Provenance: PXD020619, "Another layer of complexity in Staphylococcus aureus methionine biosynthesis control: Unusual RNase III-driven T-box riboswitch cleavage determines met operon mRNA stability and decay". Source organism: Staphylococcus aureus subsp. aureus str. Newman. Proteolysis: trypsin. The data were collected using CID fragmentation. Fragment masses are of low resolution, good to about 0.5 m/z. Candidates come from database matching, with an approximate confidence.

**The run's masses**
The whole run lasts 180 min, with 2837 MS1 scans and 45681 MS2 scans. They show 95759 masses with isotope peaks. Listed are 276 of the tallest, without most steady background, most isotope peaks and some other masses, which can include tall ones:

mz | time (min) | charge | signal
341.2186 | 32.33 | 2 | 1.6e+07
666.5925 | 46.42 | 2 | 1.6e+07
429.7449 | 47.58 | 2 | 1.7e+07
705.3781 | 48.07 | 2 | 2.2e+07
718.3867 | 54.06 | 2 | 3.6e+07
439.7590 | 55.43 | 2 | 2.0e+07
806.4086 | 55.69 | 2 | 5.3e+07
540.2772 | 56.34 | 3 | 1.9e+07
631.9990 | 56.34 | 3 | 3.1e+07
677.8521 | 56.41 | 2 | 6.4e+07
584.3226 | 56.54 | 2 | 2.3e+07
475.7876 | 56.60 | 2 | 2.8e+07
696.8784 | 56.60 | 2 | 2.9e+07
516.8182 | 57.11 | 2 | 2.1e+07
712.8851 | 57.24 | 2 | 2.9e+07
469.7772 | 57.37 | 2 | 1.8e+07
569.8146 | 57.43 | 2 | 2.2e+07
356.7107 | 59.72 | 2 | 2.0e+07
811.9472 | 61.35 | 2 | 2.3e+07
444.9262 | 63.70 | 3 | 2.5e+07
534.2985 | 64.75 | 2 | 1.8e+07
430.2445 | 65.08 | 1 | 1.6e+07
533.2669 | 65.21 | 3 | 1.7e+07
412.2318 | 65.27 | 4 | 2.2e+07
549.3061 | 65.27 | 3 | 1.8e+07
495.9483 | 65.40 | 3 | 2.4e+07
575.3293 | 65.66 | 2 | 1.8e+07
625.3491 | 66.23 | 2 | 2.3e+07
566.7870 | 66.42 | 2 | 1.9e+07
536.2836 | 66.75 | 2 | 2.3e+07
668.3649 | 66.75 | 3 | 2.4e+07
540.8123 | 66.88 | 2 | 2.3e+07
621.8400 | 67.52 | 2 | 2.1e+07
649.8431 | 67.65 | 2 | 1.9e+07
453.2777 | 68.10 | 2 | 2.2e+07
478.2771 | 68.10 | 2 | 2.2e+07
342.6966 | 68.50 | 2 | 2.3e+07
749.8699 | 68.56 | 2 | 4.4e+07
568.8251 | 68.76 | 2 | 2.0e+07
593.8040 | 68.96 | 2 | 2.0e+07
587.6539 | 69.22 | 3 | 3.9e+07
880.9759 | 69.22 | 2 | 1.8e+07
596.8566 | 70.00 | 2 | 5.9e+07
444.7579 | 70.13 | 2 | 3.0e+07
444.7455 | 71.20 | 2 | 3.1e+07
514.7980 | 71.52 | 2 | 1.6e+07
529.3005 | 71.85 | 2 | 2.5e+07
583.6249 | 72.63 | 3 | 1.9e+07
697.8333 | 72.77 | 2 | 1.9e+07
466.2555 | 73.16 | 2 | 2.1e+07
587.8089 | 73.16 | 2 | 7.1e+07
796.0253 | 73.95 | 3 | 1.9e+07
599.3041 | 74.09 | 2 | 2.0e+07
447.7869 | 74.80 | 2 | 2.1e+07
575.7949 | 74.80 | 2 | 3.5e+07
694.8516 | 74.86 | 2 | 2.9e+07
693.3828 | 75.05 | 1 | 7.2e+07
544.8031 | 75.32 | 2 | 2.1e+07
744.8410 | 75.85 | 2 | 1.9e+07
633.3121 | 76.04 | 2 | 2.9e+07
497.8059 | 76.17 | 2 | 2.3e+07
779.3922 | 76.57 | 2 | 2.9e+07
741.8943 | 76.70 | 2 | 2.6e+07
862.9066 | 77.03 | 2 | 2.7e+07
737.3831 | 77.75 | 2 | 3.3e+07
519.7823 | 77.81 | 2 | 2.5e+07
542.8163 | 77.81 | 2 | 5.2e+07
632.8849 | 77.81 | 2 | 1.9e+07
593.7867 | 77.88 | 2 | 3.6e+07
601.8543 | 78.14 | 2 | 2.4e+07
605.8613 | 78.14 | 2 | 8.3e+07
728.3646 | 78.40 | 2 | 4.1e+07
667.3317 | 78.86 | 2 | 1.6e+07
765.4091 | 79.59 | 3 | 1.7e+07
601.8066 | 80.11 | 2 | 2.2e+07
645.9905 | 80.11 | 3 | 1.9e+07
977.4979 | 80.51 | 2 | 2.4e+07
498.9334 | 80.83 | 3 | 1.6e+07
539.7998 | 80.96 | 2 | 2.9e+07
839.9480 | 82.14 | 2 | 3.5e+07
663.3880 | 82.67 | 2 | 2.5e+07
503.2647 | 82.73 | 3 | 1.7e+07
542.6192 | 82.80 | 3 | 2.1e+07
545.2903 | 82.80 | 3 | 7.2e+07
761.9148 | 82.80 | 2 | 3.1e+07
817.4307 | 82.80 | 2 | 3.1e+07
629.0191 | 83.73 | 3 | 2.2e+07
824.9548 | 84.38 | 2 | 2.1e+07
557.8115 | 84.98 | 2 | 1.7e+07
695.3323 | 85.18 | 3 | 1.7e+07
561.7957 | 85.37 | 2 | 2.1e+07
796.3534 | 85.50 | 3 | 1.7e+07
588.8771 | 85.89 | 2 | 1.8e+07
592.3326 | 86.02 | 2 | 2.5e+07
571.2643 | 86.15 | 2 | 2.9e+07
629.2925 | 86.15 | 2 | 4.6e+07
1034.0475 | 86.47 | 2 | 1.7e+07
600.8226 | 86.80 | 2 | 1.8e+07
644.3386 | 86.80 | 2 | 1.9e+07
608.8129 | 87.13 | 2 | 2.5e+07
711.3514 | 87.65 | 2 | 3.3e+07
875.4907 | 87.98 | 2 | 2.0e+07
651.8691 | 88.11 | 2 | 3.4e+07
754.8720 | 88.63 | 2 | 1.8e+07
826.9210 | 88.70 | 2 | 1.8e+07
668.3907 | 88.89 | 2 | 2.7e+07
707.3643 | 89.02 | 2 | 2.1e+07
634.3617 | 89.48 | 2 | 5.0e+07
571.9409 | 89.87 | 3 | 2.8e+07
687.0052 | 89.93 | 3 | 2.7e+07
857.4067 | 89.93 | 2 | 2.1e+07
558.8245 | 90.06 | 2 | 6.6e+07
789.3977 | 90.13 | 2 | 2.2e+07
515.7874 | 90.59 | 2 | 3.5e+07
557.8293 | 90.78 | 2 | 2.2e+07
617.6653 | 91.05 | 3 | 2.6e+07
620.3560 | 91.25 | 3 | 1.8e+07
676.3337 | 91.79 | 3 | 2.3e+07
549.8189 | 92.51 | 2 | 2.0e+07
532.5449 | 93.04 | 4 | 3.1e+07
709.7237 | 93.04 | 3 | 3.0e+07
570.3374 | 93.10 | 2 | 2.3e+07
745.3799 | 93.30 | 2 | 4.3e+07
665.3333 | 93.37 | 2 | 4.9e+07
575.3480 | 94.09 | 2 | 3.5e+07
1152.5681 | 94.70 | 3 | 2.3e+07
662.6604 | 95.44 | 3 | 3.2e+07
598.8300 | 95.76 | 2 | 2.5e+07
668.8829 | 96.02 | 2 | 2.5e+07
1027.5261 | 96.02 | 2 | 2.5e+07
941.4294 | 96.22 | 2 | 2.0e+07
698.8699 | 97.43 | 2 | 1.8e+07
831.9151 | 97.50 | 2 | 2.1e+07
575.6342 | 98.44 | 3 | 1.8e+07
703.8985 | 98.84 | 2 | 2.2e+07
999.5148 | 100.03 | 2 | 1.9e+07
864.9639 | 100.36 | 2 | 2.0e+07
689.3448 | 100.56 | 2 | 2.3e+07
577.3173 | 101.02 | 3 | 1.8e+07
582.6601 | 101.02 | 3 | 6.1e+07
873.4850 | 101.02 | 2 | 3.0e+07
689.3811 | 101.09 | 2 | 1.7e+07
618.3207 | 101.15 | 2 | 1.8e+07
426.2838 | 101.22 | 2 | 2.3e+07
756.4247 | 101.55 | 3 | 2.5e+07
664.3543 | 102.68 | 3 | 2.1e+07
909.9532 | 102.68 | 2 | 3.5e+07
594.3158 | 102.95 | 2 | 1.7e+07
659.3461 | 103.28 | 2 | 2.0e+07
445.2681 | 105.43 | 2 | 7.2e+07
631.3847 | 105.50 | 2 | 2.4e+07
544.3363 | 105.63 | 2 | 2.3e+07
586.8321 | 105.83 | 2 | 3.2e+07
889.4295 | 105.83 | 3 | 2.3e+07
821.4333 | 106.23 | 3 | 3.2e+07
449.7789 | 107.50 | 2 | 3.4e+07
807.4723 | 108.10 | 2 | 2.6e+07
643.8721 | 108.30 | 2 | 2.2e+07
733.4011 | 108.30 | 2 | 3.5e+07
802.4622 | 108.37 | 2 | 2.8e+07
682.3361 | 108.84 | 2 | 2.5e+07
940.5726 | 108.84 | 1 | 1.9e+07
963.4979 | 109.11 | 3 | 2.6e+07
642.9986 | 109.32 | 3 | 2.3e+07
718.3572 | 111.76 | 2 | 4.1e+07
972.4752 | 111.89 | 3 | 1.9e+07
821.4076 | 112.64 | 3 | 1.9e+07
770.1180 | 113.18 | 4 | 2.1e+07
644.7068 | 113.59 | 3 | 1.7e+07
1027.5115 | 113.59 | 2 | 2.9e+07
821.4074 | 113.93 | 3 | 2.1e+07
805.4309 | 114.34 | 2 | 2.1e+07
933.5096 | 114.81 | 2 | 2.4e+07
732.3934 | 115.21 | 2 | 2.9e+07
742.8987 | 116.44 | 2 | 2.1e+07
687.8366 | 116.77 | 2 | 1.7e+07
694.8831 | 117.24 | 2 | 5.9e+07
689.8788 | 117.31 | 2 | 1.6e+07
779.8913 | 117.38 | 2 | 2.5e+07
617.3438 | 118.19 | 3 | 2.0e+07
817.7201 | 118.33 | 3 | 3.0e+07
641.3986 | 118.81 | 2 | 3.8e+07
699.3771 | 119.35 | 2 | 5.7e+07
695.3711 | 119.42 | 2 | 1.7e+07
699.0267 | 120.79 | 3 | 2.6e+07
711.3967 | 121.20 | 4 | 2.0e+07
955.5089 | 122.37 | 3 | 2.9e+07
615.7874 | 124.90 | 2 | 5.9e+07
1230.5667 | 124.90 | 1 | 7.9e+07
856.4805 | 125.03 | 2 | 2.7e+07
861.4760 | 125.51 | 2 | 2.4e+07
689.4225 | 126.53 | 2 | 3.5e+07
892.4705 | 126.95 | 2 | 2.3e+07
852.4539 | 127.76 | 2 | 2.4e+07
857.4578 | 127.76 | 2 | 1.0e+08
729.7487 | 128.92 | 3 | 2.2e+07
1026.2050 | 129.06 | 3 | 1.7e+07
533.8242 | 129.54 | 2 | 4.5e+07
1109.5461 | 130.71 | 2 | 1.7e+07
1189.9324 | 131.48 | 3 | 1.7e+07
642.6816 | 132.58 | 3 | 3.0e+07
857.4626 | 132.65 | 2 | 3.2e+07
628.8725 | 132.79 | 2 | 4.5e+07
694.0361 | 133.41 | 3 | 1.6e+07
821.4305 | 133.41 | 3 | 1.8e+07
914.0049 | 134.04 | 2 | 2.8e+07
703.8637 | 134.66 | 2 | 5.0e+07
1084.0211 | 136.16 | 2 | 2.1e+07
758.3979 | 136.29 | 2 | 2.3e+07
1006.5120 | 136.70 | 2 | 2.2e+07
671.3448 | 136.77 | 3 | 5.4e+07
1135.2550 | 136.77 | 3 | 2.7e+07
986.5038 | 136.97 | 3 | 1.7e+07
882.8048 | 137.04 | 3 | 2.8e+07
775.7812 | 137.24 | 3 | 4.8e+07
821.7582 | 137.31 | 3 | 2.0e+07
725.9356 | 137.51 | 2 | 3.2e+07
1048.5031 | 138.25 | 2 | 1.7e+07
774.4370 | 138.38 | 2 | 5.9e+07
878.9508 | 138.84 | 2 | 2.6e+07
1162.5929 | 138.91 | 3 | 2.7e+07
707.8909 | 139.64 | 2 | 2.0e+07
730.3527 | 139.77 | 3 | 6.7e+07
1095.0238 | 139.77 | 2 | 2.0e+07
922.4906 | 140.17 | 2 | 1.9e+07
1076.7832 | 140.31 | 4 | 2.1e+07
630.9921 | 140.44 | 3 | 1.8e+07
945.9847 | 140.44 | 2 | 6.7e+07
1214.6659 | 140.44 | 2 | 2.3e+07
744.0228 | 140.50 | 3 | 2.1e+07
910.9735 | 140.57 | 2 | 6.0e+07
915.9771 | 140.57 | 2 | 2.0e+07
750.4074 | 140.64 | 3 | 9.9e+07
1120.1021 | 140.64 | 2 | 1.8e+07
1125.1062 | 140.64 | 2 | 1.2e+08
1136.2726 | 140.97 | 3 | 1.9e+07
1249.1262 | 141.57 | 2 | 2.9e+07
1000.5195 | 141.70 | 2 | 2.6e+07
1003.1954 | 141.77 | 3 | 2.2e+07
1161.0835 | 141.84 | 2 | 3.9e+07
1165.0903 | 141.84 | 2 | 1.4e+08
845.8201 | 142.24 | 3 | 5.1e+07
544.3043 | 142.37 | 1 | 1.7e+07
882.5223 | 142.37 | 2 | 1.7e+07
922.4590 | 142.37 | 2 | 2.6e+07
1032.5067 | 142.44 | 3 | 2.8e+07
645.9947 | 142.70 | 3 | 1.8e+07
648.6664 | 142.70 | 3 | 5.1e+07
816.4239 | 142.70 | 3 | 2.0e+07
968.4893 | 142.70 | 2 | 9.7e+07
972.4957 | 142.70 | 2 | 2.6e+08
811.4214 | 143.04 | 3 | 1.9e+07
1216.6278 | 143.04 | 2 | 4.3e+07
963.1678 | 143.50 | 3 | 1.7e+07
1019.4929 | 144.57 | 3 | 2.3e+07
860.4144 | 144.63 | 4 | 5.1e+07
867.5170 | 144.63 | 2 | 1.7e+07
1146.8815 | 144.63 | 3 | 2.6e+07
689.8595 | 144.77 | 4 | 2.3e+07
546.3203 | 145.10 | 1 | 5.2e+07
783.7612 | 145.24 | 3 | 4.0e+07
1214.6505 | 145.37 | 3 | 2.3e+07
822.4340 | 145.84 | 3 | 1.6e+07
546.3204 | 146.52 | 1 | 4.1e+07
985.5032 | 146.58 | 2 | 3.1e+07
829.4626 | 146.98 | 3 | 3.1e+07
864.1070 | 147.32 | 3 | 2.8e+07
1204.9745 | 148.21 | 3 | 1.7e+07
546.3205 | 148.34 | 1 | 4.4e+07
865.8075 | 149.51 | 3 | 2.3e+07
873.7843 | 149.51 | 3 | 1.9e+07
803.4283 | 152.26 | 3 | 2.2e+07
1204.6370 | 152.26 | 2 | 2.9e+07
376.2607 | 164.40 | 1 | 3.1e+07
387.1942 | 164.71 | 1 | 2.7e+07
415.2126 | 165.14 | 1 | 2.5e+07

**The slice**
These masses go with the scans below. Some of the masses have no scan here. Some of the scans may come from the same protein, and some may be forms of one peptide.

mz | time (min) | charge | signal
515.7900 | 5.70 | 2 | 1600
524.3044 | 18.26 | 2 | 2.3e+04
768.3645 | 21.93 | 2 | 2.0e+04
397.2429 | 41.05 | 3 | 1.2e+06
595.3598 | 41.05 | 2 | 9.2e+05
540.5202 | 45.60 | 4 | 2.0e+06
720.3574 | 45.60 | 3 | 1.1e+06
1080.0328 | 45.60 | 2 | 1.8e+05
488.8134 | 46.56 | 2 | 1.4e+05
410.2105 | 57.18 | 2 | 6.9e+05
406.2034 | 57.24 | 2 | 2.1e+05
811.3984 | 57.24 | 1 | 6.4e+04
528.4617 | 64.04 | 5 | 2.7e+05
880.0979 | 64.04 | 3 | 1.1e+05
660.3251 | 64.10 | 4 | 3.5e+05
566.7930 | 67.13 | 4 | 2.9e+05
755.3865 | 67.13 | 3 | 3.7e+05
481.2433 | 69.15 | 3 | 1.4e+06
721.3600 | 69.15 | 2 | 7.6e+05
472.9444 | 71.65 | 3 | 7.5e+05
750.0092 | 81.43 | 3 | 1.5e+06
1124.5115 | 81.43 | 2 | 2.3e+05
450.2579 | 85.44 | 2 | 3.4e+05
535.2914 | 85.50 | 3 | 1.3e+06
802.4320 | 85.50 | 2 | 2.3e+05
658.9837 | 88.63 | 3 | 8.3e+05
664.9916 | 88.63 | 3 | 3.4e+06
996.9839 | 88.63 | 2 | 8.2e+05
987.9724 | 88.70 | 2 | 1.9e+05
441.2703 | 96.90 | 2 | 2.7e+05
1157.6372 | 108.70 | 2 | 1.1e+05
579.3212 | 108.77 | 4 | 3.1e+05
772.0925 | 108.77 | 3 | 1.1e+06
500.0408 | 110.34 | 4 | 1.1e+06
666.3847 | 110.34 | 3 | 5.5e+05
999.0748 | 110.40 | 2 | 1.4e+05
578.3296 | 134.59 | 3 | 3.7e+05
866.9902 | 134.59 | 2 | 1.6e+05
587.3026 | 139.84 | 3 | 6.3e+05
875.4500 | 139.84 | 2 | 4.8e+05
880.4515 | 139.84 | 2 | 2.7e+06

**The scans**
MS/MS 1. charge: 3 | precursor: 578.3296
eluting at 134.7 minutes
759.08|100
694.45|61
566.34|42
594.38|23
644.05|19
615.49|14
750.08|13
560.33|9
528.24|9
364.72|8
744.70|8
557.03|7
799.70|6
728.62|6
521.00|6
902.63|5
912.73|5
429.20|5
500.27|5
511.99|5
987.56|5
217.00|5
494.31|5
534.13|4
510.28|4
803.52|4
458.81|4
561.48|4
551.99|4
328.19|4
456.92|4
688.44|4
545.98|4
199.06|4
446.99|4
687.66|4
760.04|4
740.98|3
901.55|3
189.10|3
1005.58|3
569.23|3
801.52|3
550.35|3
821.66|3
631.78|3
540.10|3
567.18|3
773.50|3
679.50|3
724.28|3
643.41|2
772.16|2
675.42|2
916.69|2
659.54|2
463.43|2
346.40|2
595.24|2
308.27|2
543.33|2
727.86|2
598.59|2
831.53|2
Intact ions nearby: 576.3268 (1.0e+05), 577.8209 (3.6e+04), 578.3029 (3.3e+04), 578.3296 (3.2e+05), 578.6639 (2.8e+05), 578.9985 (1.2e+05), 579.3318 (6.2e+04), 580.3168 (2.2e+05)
Candidate: DTETVFQLALPHLIK[+8.0142]
Match probability: 99%
From: Glutamate--tRNA ligase (gltX, A6QEI0)
Annotated peaks:
759.08,y13^2
694.45,y12^2
594.38,y10^2
644.05,y11^2
615.49,y5
750.08,y13-H2O^2
528.24,b5-H2O
364.72,y6^2
799.70,y7
728.62,y6
521.00,y9^2
912.73,y8
987.56,b9-H2O
328.19,b3-H2O
456.92,y8^2
1005.58,b9
675.42,b6-H2O

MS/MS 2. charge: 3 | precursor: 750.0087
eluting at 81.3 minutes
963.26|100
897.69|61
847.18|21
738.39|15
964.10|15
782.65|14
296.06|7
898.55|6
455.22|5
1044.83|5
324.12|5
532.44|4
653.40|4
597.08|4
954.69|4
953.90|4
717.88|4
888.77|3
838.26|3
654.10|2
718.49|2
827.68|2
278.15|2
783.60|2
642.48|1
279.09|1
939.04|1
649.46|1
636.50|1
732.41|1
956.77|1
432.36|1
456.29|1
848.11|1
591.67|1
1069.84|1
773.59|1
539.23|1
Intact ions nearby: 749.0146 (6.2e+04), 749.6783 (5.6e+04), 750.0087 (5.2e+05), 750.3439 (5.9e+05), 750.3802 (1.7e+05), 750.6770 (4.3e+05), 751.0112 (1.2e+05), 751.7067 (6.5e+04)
Candidate: C[+57.0215]YMTEEELEAER[+10.0083]EAQIAR[+10.0083]
Match probability: 99%
From: Glutamate--tRNA ligase (gltX, A6QEI0)
Annotated peaks:
963.26,y16^2
897.69,y15^2
847.18,y14^2
782.65,y13^2
296.06,a2
455.22,b3
1044.83,y17^2
324.12,b2
532.44,y9^2
653.40,y11^2
597.08,y10^2
953.90,y16-H2O^2
717.88,y12^2
456.29,b3 M+1

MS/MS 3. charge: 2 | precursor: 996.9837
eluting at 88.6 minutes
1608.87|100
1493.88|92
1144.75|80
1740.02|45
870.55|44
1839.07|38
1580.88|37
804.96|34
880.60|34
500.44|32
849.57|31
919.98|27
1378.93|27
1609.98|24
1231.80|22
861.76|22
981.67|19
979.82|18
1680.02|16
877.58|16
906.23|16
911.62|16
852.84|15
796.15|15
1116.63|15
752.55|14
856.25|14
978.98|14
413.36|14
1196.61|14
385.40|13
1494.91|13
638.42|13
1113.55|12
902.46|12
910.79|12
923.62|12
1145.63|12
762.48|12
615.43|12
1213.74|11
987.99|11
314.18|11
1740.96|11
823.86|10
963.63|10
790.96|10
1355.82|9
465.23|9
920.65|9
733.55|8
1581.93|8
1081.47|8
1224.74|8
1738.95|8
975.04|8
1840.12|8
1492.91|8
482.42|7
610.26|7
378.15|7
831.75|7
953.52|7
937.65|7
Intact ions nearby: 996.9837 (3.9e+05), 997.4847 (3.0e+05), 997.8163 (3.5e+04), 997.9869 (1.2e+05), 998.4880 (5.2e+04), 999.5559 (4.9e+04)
Candidate: FR[+10.0083]VPQNQTYSFDDMVK[+8.0142]
Match probability: 99%
From: Glutamate--tRNA ligase (gltX, A6QEI0)
Annotated peaks:
1608.87,b13
1493.88,b12
1144.75,b9
1740.02,b14
870.55,b14^2
1839.07,b15
1580.88,y13
804.96,b13^2
880.60,b7
500.44,y4
849.57,y7
1378.93,b11
1609.98,b13 M+1
1231.80,b10
981.67,b8
1680.02,y14
752.55,b6
413.36,b3
385.40,y3 or a3
1494.91,b12 M+1
638.42,b5
1113.55,y9
923.62,y15^2
1145.63,b9 M+1
762.48,y6
615.43,y5
1213.74,b10-H2O
987.99,parent-H2O^2
1740.96,b14 M+1
963.63,b8-H2O
790.96,y13^2
1355.82,y11
733.55,y12-H2O^2
1581.93,y13 M+1
1224.74,y10-NH3
1840.12,b15 M+1
831.75,y14-H2O^2

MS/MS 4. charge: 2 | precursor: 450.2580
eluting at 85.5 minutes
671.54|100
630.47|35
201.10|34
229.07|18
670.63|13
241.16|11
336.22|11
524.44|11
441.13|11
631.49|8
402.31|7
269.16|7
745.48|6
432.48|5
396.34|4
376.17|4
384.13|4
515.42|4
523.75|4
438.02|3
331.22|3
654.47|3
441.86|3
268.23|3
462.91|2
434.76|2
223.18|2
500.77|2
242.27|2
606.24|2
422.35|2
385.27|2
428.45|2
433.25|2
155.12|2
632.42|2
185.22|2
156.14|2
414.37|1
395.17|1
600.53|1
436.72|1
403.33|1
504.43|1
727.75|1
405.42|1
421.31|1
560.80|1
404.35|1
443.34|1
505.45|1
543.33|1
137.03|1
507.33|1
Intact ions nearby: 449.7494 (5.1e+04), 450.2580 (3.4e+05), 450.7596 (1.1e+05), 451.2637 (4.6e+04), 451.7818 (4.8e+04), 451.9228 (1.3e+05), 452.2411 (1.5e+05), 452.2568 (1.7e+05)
Candidate: DIFQQLK[+8.0142]
Match probability: 99%
From: RNA pseudouridylate synthase (NWMN_1742, A0A0H3K905)
Annotated peaks:
671.54,y5
201.10,a2
229.07,b2
336.22,y5^2
524.44,y4
441.13,parent-H2O^2
745.48,b6
396.34,y3
376.17,b3
654.47,y5-NH3
268.23,y2

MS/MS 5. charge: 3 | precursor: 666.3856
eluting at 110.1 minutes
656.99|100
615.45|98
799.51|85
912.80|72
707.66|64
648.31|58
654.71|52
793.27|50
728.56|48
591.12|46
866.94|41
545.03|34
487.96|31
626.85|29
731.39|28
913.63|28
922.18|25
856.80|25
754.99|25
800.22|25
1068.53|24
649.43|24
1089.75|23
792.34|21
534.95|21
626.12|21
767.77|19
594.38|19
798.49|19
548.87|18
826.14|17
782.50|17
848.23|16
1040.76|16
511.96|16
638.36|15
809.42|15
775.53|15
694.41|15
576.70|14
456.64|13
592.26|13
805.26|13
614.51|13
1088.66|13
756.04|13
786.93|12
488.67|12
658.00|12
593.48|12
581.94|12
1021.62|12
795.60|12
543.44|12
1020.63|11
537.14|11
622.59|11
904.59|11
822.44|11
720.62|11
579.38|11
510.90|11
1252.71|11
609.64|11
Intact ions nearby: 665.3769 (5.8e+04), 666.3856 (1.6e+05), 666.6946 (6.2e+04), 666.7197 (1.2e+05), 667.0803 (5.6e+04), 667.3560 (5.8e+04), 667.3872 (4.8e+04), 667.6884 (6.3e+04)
Compared with scan 1, this peptide measures about 264.17 Da heavier. Shared peaks include that scan's y5, y6, y7, y8 and y10^2.
Candidate: QK[+8.0142]DTETVFQLALPHLIK[+8.0142]
Match probability: 99%
From: Glutamate--tRNA ligase (gltX, A6QEI0)
Annotated peaks:
615.45,y5
799.51,y7
912.80,y8
728.56,y6
591.12,b10-H2O^2
866.94,y15^2
913.63,y8 M+1
922.18,b16^2
594.38,y10^2
782.50,y7-NH3 or a7
1040.76,y9
809.42,y14^2 or b14^2
694.41,y12^2 or b6-NH3
543.44,b9^2

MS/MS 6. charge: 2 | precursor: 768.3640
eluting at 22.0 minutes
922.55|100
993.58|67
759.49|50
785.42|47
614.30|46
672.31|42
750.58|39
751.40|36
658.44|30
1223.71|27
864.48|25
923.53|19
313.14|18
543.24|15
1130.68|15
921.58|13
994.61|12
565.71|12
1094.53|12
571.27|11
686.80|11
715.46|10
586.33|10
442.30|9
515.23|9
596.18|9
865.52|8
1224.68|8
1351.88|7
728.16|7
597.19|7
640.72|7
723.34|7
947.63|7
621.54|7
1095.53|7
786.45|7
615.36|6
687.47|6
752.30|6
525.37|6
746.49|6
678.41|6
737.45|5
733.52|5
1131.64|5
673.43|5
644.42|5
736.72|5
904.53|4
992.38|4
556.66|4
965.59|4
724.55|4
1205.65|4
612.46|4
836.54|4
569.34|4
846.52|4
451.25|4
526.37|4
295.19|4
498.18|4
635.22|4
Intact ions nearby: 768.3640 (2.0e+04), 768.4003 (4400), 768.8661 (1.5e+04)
Candidate: YGGQHAHLTEEQR[+10.0083]
Match probability: 99%
From: Glutamate--tRNA ligase (gltX, A6QEI0)
Annotated peaks:
922.55,y7
993.58,y8
759.49,parent-H2O^2
785.42,y6
614.30,b6
672.31,y5
658.44,y11^2
1223.71,b11
864.48,b8
923.53,y7 M+1
313.14,y2
543.24,b5
1130.68,y9
994.61,y8 M+1
565.71,y9^2
1094.53,b10
571.27,y4
686.80,y12^2
586.33,a6
442.30,y3
515.23,a5
596.18,b6-H2O
865.52,b8 M+1
1224.68,b11 M+1
723.34,a7
947.63,b9-H2O
1095.53,b10 M+1
786.45,y6 M+1
615.36,b6 M+1
525.37,b5-H2O
1131.64,y9 M+1
673.43,y5 M+1
904.53,y7-H2O
965.59,b9
1205.65,b11-H2O
836.54,a8
846.52,b8-H2O
295.19,y2-H2O

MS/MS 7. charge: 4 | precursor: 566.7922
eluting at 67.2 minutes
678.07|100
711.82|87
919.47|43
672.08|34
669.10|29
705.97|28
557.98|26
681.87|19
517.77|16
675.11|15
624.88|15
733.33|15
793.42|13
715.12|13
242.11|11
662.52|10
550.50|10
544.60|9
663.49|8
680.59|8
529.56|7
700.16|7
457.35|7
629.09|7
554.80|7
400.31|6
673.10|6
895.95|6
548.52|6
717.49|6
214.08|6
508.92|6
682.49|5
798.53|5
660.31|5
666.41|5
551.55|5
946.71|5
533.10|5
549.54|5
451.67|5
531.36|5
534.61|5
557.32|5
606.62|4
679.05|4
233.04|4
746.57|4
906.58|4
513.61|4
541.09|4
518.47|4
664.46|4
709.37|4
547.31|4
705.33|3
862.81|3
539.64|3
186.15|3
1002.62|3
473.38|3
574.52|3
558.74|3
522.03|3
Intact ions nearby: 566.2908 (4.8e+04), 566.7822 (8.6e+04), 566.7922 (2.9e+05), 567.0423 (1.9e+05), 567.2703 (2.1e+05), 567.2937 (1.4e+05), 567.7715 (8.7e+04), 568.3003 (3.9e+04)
Candidate: MTFK[+8.0142]QEENTIEVVR[+10.0083]PSDSK[+8.0142]
Match probability: 99%
From: Large ribosomal subunit protein uL6 (rplF, A6QJ77)
Annotated peaks:
678.07,y17^3
711.82,y18^3
681.87,y12^2
517.77,y9^2
675.11,b17^3
624.88,y11^2
242.11,y2
550.50,b9-H2O^2
680.59,b11^2
233.04,b2
746.57,y13^2
574.52,y10^2

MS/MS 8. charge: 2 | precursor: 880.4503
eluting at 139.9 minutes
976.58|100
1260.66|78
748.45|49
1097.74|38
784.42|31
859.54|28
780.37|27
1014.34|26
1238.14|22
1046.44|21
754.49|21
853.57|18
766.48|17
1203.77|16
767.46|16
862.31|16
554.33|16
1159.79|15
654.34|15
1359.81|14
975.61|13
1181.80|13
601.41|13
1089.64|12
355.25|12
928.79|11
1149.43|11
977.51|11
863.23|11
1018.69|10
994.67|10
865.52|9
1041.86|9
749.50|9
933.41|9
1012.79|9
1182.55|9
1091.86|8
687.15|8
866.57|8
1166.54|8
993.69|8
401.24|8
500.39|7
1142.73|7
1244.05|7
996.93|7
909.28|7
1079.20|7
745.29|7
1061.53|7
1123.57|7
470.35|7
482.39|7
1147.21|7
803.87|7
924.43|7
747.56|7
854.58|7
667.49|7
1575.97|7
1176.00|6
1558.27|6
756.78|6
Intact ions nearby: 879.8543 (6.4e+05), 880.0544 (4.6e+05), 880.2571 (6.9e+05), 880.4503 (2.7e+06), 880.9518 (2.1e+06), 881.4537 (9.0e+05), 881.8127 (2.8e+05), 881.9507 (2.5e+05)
Candidate: TVAEVGNIVEFMDGLR[+10.0083]
Match probability: 99%
From: Uncharacterized protein (NWMN_0898, A0A0H3K791)
Annotated peaks:
976.58,y8
1260.66,y11
748.45,y6
784.42,b8
859.54,y7-H2O
766.48,b8-H2O
1203.77,y10
1159.79,b11
654.34,b7-NH3
1359.81,y12
601.41,y5
1089.64,y9
355.25,y3
977.51,y8 M+1
994.67,b10-H2O
865.52,b9-H2O
749.50,y6 M+1
401.24,b4
500.39,b5
1142.73,b11-NH3
470.35,y4
482.39,b5-H2O
1575.97,b15

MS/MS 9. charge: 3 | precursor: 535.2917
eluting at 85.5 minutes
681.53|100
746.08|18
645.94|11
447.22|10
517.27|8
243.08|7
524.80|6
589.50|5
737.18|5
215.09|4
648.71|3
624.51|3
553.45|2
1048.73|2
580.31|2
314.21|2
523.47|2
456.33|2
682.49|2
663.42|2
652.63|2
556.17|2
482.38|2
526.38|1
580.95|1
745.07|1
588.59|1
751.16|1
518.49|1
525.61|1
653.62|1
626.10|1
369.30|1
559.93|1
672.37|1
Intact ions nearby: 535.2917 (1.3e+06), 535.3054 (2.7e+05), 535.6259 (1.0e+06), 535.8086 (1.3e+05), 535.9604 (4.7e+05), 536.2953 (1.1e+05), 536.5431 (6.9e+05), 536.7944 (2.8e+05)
Candidate: LEALEPFESAEIKK
Match probability: 99%
From: Glutamate--tRNA ligase (gltX, A6QEI0)
Annotated peaks:
681.53,y12^2
746.08,y13^2
645.94,y11^2
517.27,y4
243.08,b2
524.80,y9^2
589.50,y10^2
215.09,a2
1048.73,y9
580.31,y10-H2O^2
314.21,b3
456.33,b8-H2O^2

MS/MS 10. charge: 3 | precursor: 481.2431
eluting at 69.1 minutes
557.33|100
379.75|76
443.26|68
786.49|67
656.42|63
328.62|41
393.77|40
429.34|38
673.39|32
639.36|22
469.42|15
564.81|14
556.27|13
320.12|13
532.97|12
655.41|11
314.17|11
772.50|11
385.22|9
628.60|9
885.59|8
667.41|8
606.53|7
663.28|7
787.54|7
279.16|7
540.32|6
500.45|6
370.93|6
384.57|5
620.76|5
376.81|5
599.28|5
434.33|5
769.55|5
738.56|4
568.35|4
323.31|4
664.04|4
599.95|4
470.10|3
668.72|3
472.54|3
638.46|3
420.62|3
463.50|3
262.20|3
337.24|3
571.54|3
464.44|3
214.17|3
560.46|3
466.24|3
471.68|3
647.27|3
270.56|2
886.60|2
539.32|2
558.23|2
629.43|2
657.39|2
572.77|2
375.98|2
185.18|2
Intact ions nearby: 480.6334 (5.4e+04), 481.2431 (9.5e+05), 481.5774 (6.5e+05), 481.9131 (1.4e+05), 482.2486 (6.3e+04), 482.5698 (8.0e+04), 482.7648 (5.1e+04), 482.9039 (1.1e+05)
Candidate: FGHMSLIVNEER[+10.0083]
Match probability: 99%
From: Glutamate--tRNA ligase (gltX, A6QEI0)
Annotated peaks:
557.33,y4
443.26,y3
786.49,b7
656.42,y5
393.77,b7^2
673.39,b6
564.81,b10^2
556.27,b10-H2O^2 or b10-NH3^2
655.41,b6-H2O
314.17,y2
885.59,b8
787.54,b7 M+1
540.32,y4-NH3
500.45,b9^2
769.55,y6
337.24,b6^2
886.60,b8 M+1
539.32,y4-H2O
558.23,y4 M+1
657.39,y5 M+1
185.18,y1

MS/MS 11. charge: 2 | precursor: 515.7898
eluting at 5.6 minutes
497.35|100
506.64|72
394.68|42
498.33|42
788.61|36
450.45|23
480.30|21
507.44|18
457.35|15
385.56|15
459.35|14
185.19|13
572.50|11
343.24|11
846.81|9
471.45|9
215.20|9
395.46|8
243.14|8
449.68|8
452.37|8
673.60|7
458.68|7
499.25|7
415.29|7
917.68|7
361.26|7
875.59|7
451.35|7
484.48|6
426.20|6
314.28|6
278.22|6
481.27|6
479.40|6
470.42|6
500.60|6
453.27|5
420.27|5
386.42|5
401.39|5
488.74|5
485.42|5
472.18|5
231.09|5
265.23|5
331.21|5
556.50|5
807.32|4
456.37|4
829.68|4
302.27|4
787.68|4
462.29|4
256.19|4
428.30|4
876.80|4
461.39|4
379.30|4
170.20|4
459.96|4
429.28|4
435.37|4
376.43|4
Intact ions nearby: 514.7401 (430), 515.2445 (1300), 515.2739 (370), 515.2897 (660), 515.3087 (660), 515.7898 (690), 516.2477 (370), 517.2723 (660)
Candidate: IEDTDK[+8.0142]K[+8.0142]R[+10.0083]
Match probability: 98%
From: Glutamate--tRNA ligase (gltX, A6QEI0)
Annotated peaks:
506.64,parent-H2O^2
394.68,y6^2
788.61,y6
450.45,y7-H2O^2
457.35,y3
459.35,b4
185.19,y1
572.50,y4
846.81,b7
215.20,a2
243.14,b2
673.60,y5
917.68,y7
556.50,b5-H2O

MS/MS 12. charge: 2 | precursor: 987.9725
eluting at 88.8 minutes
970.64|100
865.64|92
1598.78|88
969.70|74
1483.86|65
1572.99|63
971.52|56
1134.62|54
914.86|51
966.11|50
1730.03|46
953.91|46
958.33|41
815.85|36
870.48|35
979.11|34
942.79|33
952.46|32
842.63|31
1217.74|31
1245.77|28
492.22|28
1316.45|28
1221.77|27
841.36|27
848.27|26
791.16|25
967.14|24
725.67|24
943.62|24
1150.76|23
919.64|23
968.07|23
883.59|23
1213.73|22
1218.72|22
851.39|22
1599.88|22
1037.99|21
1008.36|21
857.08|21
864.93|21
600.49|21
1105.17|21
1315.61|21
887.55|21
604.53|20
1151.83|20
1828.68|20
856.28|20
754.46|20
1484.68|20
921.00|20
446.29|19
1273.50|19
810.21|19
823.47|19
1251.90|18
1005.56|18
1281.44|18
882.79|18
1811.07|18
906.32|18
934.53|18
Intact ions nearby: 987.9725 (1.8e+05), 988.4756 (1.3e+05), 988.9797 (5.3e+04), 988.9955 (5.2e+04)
Candidate: FRVPQNQTYSFDDMVK
Match probability: 98%
From: Glutamate--tRNA ligase (gltX, A6QEI0)
Annotated peaks:
865.64,b14^2
1598.78,b13
1483.86,b12
1572.99,y13
1134.62,b9
914.86,y15^2 or b15^2
1730.03,b14
870.48,b7
979.11,parent-H2O^2
492.22,y4
1221.77,b10
841.36,y7
1599.88,b13 M+1
600.49,a5
1828.68,b15
754.46,y6
1484.68,b12 M+1
823.47,y7-H2O

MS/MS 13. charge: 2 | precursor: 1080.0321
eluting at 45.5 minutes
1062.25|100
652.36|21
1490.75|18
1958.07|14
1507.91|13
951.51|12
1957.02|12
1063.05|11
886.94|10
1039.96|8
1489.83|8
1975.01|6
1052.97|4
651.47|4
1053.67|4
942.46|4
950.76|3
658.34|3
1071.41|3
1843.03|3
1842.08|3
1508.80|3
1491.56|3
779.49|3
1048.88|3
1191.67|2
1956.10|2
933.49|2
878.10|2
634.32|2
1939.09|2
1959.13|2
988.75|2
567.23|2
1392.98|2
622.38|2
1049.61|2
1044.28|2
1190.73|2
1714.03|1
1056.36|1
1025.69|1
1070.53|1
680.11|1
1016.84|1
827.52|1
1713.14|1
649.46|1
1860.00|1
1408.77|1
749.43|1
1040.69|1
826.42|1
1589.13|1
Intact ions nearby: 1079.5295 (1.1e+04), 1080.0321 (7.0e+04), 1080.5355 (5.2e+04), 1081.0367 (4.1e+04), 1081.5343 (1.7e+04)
Candidate: QEENTIEVVR[+10.0083]PSDSK[+8.0142]EDR[+10.0083]
Match probability: 90%
From: Large ribosomal subunit protein uL6 (rplF, A6QJ77)
Annotated peaks:
652.36,y5
1490.75,b13-NH3
1958.07,b17-H2O M+1
1507.91,b13
951.51,y8
1957.02,b17-H2O
886.94,y15^2
1489.83,b13-H2O
1975.01,b17
942.46,y16-H2O^2
658.34,y11^2
1842.08,b16-H2O
1508.80,b13 M+1
1491.56,b13-NH3 M+1
779.49,y13^2
1191.67,b10-NH3
933.49,y8-H2O
878.10,y15-H2O^2
1860.00,b16

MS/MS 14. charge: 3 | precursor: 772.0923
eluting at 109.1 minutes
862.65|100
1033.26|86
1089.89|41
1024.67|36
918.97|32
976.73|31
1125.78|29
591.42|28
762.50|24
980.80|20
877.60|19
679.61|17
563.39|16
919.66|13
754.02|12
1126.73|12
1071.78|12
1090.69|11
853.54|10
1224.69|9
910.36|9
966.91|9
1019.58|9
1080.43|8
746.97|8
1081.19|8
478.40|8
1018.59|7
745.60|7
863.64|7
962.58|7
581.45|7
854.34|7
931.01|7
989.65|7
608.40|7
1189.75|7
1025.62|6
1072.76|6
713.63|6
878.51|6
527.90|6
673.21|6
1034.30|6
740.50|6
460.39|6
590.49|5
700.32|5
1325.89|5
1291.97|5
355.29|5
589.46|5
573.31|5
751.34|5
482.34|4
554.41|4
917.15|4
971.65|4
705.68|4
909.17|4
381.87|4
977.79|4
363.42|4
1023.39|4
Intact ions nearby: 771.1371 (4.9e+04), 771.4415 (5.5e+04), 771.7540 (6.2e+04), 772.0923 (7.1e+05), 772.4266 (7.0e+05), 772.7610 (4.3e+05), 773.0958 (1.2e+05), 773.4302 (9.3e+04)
Candidate: K[+8.0142]IIDIPSDVTVTFDGNHVTVK[+8.0142]
Match probability: 99%
From: Large ribosomal subunit protein uL6 (rplF, A6QJ77)
Annotated peaks:
862.65,y16^2 or b16^2
1033.26,y19^2
1089.89,y20^2
1024.67,y9
918.97,y17^2
976.73,y18^2
1125.78,y10
591.42,y5 or b5
762.50,y7
980.80,b18^2
877.60,y8
563.39,y10^2
1126.73,y10 M+1
1071.78,b20-H2O^2
853.54,b16-H2O^2 or y16-H2O^2
1224.69,y11
1080.43,b20^2 or y20-H2O^2
478.40,b4
931.01,b17^2
989.65,b9
1189.75,b11
1025.62,y9 M+1
878.51,y8 M+1
460.39,b4-H2O
1325.89,y12
355.29,y3
381.87,y7^2
363.42,b3

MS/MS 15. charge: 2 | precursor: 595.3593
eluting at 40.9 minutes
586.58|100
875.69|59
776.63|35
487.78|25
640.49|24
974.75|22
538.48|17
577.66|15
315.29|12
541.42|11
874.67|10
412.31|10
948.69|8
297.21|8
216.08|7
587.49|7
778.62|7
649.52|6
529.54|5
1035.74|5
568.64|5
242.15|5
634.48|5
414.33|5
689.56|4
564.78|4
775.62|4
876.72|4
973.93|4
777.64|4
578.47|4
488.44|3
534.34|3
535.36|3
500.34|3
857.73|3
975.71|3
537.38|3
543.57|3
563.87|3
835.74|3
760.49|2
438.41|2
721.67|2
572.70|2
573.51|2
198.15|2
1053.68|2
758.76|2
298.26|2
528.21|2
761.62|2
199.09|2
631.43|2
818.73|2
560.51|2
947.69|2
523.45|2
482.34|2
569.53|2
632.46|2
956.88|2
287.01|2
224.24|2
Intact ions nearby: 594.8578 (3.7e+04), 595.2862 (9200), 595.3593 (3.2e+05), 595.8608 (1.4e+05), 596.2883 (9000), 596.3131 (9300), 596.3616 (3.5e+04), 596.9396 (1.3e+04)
Candidate: NTVVK[+8.0142]VEGISK[+8.0142]
Match probability: 99%
From: Large ribosomal subunit protein uL6 (rplF, A6QJ77)
Annotated peaks:
586.58,parent-H2O^2
875.69,y8
776.63,y7
487.78,y9^2
640.49,y6
974.75,y9
538.48,y10^2
315.29,b3
541.42,y5
412.31,y4
948.69,b9
297.21,b3-H2O
778.62,b7
649.52,b6
1035.74,b10
242.15,y2
414.33,b4
876.72,y8 M+1
777.64,y7 M+1
857.73,y8-H2O
975.71,y9 M+1
760.49,b7-H2O
438.41,y8^2
198.15,b2-H2O
631.43,b6-H2O
523.45,y5-H2O
224.24,y2-H2O

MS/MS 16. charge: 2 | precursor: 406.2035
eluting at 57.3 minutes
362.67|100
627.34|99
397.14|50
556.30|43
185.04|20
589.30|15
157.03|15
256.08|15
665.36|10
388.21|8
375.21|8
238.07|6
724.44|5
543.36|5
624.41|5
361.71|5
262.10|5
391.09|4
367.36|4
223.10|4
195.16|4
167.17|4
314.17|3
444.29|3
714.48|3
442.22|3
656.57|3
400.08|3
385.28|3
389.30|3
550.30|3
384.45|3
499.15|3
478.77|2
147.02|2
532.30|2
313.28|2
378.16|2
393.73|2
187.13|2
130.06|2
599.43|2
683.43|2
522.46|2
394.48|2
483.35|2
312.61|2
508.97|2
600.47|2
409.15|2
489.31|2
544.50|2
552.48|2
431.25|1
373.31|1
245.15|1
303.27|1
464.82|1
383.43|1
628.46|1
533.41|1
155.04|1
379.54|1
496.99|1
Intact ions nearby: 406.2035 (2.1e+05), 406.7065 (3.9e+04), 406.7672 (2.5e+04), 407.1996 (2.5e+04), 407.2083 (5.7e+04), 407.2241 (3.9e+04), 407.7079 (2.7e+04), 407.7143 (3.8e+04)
Candidate: SPAFFDK
Match probability: 99%
From: Glutamate--tRNA ligase (gltX, A6QEI0)
Annotated peaks:
362.67,y6^2
627.34,y5
397.14,parent-H2O^2
556.30,y4
185.04,b2
157.03,a2
256.08,b3
665.36,b6
375.21,a4
238.07,b3-H2O
724.44,y6
262.10,y2
167.17,b2-H2O
385.28,b4-H2O
550.30,b5
147.02,y1
532.30,b5-H2O
130.06,y1-NH3
628.46,y5 M+1

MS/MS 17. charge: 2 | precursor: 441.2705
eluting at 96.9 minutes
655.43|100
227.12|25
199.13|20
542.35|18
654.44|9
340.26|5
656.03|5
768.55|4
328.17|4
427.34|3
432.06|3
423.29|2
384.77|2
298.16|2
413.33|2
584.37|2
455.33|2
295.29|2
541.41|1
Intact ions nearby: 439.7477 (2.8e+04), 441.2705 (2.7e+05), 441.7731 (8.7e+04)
Candidate: LLLDELR[+10.0083]
Match probability: 50%
Could also be: IIIDELR[+10.0083] 50%
From: Peptidase M16 family protein (NWMN_1188, A0A0H3K8A8)
Annotated peaks, assuming the first:
655.43,y5
227.12,b2
199.13,a2
542.35,y4
340.26,b3
768.55,y6
328.17,y5^2
427.34,y3
384.77,y6^2
298.16,y2
584.37,b5
455.33,b4

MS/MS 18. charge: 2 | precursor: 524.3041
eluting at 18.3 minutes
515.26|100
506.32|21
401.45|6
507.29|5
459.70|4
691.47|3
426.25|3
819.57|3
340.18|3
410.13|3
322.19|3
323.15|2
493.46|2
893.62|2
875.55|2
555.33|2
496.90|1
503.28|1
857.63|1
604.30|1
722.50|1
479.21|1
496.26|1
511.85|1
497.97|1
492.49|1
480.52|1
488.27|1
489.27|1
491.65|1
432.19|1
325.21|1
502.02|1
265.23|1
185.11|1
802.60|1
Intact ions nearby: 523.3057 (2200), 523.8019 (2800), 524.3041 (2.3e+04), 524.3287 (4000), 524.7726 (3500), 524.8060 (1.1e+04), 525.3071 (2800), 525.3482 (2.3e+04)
Candidate: EVQK[+8.0142]ETGIK[+8.0142]
Match probability: 99%
From: Glutamate--tRNA ligase (gltX, A6QEI0)
Annotated peaks:
515.26,parent-H2O^2
401.45,y7-H2O^2
459.70,y8^2
691.47,y6
426.25,y4
819.57,y7
340.18,b3-NH3

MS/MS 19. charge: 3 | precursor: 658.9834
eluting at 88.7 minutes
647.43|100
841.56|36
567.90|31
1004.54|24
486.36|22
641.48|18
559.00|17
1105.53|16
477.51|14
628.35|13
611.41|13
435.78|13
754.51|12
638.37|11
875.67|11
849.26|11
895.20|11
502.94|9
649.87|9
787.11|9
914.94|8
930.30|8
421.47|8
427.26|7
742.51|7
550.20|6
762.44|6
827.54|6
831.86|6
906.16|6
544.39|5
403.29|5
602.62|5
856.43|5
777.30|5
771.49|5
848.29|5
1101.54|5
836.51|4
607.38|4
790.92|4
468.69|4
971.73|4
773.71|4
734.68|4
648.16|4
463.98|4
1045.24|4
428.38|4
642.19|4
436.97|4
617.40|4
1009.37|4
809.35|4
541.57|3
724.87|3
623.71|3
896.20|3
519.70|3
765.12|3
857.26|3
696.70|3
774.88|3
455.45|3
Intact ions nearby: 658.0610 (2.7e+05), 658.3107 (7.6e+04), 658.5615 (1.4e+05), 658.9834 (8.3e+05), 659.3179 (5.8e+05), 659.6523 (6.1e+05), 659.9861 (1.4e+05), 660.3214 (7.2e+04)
Candidate: FRVPQNQTYSFDDMVK
Match probability: 99%
From: Glutamate--tRNA ligase (gltX, A6QEI0)
Annotated peaks:
841.56,y7
567.90,b9^2
1004.54,y8
486.36,b8^2
559.00,b9-H2O^2
1105.53,y9
477.51,b8-H2O^2
628.35,b5
611.41,b10^2 or b5-NH3
435.78,b7^2
754.51,y6
502.94,y8^2
787.11,y13^2
403.29,b3
836.51,y14^2
607.38,y5
971.73,b8
617.40,y10^2

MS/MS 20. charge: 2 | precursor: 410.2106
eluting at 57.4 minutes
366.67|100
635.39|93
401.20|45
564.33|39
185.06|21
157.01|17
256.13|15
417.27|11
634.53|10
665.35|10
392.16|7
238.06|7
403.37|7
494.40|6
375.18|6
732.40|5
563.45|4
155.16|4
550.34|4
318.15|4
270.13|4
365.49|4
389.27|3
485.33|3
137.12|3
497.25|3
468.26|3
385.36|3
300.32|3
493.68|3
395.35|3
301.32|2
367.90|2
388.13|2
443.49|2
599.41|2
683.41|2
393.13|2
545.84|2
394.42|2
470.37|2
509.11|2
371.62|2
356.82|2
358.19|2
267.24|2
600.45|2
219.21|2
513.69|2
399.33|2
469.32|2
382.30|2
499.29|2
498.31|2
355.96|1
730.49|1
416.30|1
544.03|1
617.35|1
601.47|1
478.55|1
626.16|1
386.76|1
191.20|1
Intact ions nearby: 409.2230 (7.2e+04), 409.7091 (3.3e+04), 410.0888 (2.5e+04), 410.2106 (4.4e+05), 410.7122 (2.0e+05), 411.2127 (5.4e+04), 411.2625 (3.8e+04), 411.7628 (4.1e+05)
Compared with scan 16, the neutral mass is about 8.01 Da heavier. Recurring here: that scan's b2, b3, b5 and b6. Moved by the same mass: that scan's y1 to 155.16, y2 to 270.13, y4 to 564.33, y5 to 635.39, y6 to 732.40.
Candidate: SPAFFDK[+8.0142]
Match probability: 99%
From: Glutamate--tRNA ligase (gltX, A6QEI0)
Annotated peaks:
366.67,y6^2
635.39,y5
401.20,parent-H2O^2
564.33,y4
185.06,b2
157.01,a2
256.13,b3
417.27,y3
665.35,b6
403.37,b4
732.40,y6
155.16,y1
550.34,b5
270.13,y2
137.12,y1-H2O

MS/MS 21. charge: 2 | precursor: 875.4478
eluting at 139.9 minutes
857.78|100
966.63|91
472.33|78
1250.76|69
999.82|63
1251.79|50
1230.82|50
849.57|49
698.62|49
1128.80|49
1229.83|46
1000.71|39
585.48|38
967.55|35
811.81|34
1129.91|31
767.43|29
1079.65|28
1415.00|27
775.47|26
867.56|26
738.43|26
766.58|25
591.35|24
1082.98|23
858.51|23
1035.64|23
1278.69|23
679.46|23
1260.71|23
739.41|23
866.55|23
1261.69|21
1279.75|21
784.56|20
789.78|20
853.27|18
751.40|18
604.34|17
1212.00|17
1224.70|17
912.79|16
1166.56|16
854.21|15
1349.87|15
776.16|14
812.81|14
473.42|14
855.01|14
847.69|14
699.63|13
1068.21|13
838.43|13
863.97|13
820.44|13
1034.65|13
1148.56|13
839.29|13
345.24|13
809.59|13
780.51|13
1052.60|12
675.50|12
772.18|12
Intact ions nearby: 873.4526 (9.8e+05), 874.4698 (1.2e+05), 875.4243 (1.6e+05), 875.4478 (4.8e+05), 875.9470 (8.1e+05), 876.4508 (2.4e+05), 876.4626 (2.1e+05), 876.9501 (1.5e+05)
Relative to scan 8, this peptide measures about 10.00 Da lighter. Shared peaks include scan 8's b8. Moved by the same mass: that scan's y3 to 345.24, y5 to 591.35, y6 to 738.43, y8 to 966.63, y9 to 1079.65.
Candidate: TVAEVGNIVEFMDGLR
Match probability: 99%
From: Uncharacterized protein (NWMN_0898, A0A0H3K791)
Annotated peaks:
966.63,y8
1250.76,y11
1251.79,y11 M+1
967.55,y8 M+1
767.43,b8-NH3
1079.65,y9
775.47,y14^2
867.56,y7
738.43,y6
766.58,b8-H2O or y14-H2O^2
591.35,y5
784.56,b8
1349.87,y12
345.24,y3
675.50,y12^2

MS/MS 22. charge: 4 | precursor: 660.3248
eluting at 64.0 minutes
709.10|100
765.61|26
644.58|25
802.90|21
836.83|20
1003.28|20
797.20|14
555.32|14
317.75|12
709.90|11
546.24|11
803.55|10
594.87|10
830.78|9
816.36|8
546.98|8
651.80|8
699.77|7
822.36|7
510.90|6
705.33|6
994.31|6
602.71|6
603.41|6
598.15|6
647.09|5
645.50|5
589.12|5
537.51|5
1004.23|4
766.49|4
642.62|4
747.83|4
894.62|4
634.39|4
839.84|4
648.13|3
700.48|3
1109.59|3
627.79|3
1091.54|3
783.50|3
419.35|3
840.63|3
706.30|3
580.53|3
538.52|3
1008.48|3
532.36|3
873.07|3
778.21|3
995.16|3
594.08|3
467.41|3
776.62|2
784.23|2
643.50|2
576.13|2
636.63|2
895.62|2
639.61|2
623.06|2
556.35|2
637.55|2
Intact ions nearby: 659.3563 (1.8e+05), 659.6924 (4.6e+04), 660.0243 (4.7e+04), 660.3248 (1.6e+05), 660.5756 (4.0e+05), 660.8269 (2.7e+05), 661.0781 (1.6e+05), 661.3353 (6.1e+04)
Candidate: MTFKQEENTIEVVRPSDSKEDR
Match probability: 99%
From: Large ribosomal subunit protein uL6 (rplF, A6QJ77)
Annotated peaks:
709.10,y12^2
765.61,b6 or y13^2
644.58,y11^2
802.90,y20^3
836.83,y21^3 or y7
1003.28,b17^2
555.32,b9^2
317.75,y5^2
594.87,y10^2
830.78,y21-H2O^3
816.36,y14^2
894.62,b7
634.39,y5
1109.59,b9
419.35,y3
636.63,b5
895.62,b7 M+1

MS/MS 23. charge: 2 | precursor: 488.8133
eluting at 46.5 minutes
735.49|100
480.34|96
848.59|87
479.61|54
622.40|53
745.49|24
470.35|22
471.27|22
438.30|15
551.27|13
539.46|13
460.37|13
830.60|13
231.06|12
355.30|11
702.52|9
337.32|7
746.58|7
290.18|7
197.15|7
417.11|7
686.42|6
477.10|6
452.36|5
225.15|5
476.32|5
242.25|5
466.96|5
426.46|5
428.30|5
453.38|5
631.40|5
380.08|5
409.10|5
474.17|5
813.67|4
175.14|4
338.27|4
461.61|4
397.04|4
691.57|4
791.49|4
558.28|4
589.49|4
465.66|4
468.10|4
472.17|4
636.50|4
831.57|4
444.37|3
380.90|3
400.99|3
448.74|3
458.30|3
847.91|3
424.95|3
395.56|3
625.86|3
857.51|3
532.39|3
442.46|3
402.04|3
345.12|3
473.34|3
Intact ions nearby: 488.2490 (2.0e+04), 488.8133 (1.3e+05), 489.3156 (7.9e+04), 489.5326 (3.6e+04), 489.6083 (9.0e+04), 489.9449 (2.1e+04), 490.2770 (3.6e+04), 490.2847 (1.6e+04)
Candidate: KLIALYQK
Match probability: 99%
From: Glutamate--tRNA ligase (gltX, A6QEI0)
Annotated peaks:
735.49,y6
848.59,y7
479.61,parent-H2O^2
622.40,y5
438.30,y3
551.27,y4
539.46,b5
830.60,b7
355.30,b3
702.52,b6
337.32,b3-H2O
225.15,b2-NH3
242.25,b2
426.46,b4

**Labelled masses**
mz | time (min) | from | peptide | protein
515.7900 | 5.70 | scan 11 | IEDTDK[+8.0142]K[+8.0142]R[+10.0083] | gltX
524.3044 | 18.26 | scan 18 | EVQK[+8.0142]ETGIK[+8.0142] | gltX
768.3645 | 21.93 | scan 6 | YGGQHAHLTEEQR[+10.0083] | gltX
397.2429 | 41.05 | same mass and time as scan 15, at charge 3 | NTVVK[+8.0142]VEGISK[+8.0142] | rplF
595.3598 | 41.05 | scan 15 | NTVVK[+8.0142]VEGISK[+8.0142] | rplF
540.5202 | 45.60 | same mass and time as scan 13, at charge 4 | QEENTIEVVR[+10.0083]PSDSK[+8.0142]EDR[+10.0083] | rplF
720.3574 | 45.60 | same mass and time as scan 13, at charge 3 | QEENTIEVVR[+10.0083]PSDSK[+8.0142]EDR[+10.0083] | rplF
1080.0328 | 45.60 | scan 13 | QEENTIEVVR[+10.0083]PSDSK[+8.0142]EDR[+10.0083] | rplF
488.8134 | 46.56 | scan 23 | KLIALYQK | gltX
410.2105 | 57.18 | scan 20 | SPAFFDK[+8.0142] | gltX
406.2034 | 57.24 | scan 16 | SPAFFDK | gltX
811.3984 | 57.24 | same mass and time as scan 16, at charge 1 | SPAFFDK | gltX
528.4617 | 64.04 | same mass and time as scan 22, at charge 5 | MTFKQEENTIEVVRPSDSKEDR | rplF
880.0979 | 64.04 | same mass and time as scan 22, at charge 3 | MTFKQEENTIEVVRPSDSKEDR | rplF
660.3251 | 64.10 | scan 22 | MTFKQEENTIEVVRPSDSKEDR | rplF
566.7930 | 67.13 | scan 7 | MTFK[+8.0142]QEENTIEVVR[+10.0083]PSDSK[+8.0142] | rplF
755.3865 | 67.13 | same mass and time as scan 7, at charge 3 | MTFK[+8.0142]QEENTIEVVR[+10.0083]PSDSK[+8.0142] | rplF
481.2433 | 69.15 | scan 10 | FGHMSLIVNEER[+10.0083] | gltX
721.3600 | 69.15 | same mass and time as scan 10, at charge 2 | FGHMSLIVNEER[+10.0083] | gltX
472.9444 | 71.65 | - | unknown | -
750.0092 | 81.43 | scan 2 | C[+57.0215]YMTEEELEAER[+10.0083]EAQIAR[+10.0083] | gltX
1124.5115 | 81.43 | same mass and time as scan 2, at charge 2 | C[+57.0215]YMTEEELEAER[+10.0083]EAQIAR[+10.0083] | gltX
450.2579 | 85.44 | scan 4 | DIFQQLK[+8.0142] | RNA pseudouridylate synthase (A0A0H3K905)
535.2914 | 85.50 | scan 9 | LEALEPFESAEIKK | gltX
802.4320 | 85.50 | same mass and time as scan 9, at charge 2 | LEALEPFESAEIKK | gltX
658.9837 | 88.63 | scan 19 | FRVPQNQTYSFDDMVK | gltX
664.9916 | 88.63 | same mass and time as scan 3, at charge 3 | FR[+10.0083]VPQNQTYSFDDMVK[+8.0142] | gltX
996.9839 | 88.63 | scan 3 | FR[+10.0083]VPQNQTYSFDDMVK[+8.0142] | gltX
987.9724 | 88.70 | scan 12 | FRVPQNQTYSFDDMVK | gltX
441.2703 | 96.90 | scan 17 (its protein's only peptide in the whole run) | LLLDELR[+10.0083] (I or L uncertain) | Peptidase M16 family protein (A0A0H3K8A8) (rests on one peptide)
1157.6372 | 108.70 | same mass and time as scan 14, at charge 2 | K[+8.0142]IIDIPSDVTVTFDGNHVTVK[+8.0142] | rplF
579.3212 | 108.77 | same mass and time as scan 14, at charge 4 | K[+8.0142]IIDIPSDVTVTFDGNHVTVK[+8.0142] | rplF
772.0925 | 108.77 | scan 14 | K[+8.0142]IIDIPSDVTVTFDGNHVTVK[+8.0142] | rplF
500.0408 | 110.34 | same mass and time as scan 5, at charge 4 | QK[+8.0142]DTETVFQLALPHLIK[+8.0142] | gltX
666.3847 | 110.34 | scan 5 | QK[+8.0142]DTETVFQLALPHLIK[+8.0142] | gltX
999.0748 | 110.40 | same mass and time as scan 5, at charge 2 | QK[+8.0142]DTETVFQLALPHLIK[+8.0142] | gltX
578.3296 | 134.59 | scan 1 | DTETVFQLALPHLIK[+8.0142] | gltX
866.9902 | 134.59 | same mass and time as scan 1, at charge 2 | DTETVFQLALPHLIK[+8.0142] | gltX
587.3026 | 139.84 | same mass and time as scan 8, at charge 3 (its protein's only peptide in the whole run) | TVAEVGNIVEFMDGLR[+10.0083] | Uncharacterized protein (A0A0H3K791) (rests on one peptide)
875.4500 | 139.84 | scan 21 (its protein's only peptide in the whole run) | TVAEVGNIVEFMDGLR | Uncharacterized protein (A0A0H3K791) (rests on one peptide)
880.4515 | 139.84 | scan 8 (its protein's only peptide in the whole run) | TVAEVGNIVEFMDGLR[+10.0083] | Uncharacterized protein (A0A0H3K791) (rests on one peptide)

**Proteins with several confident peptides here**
- Scans 1, 2, 3, 5, 6, 9, 10, 11, 12, 16, 18, 19, 20 and 23: 11 peptides of Glutamate--tRNA ligase (gltX, A6QEI0). These scans cover residues 43-50, 108-125, 131-143, 157-172, 239-250, 312-318, 331-347, 365-372, 418-431 and 435-443 of its 484 residues.
- Scans 7, 13, 14, 15 and 22: 5 peptides of Large ribosomal subunit protein uL6 (rplF, A6QJ77). These scans cover residues 7-27, 41-62 and 128-138 of its 178 residues.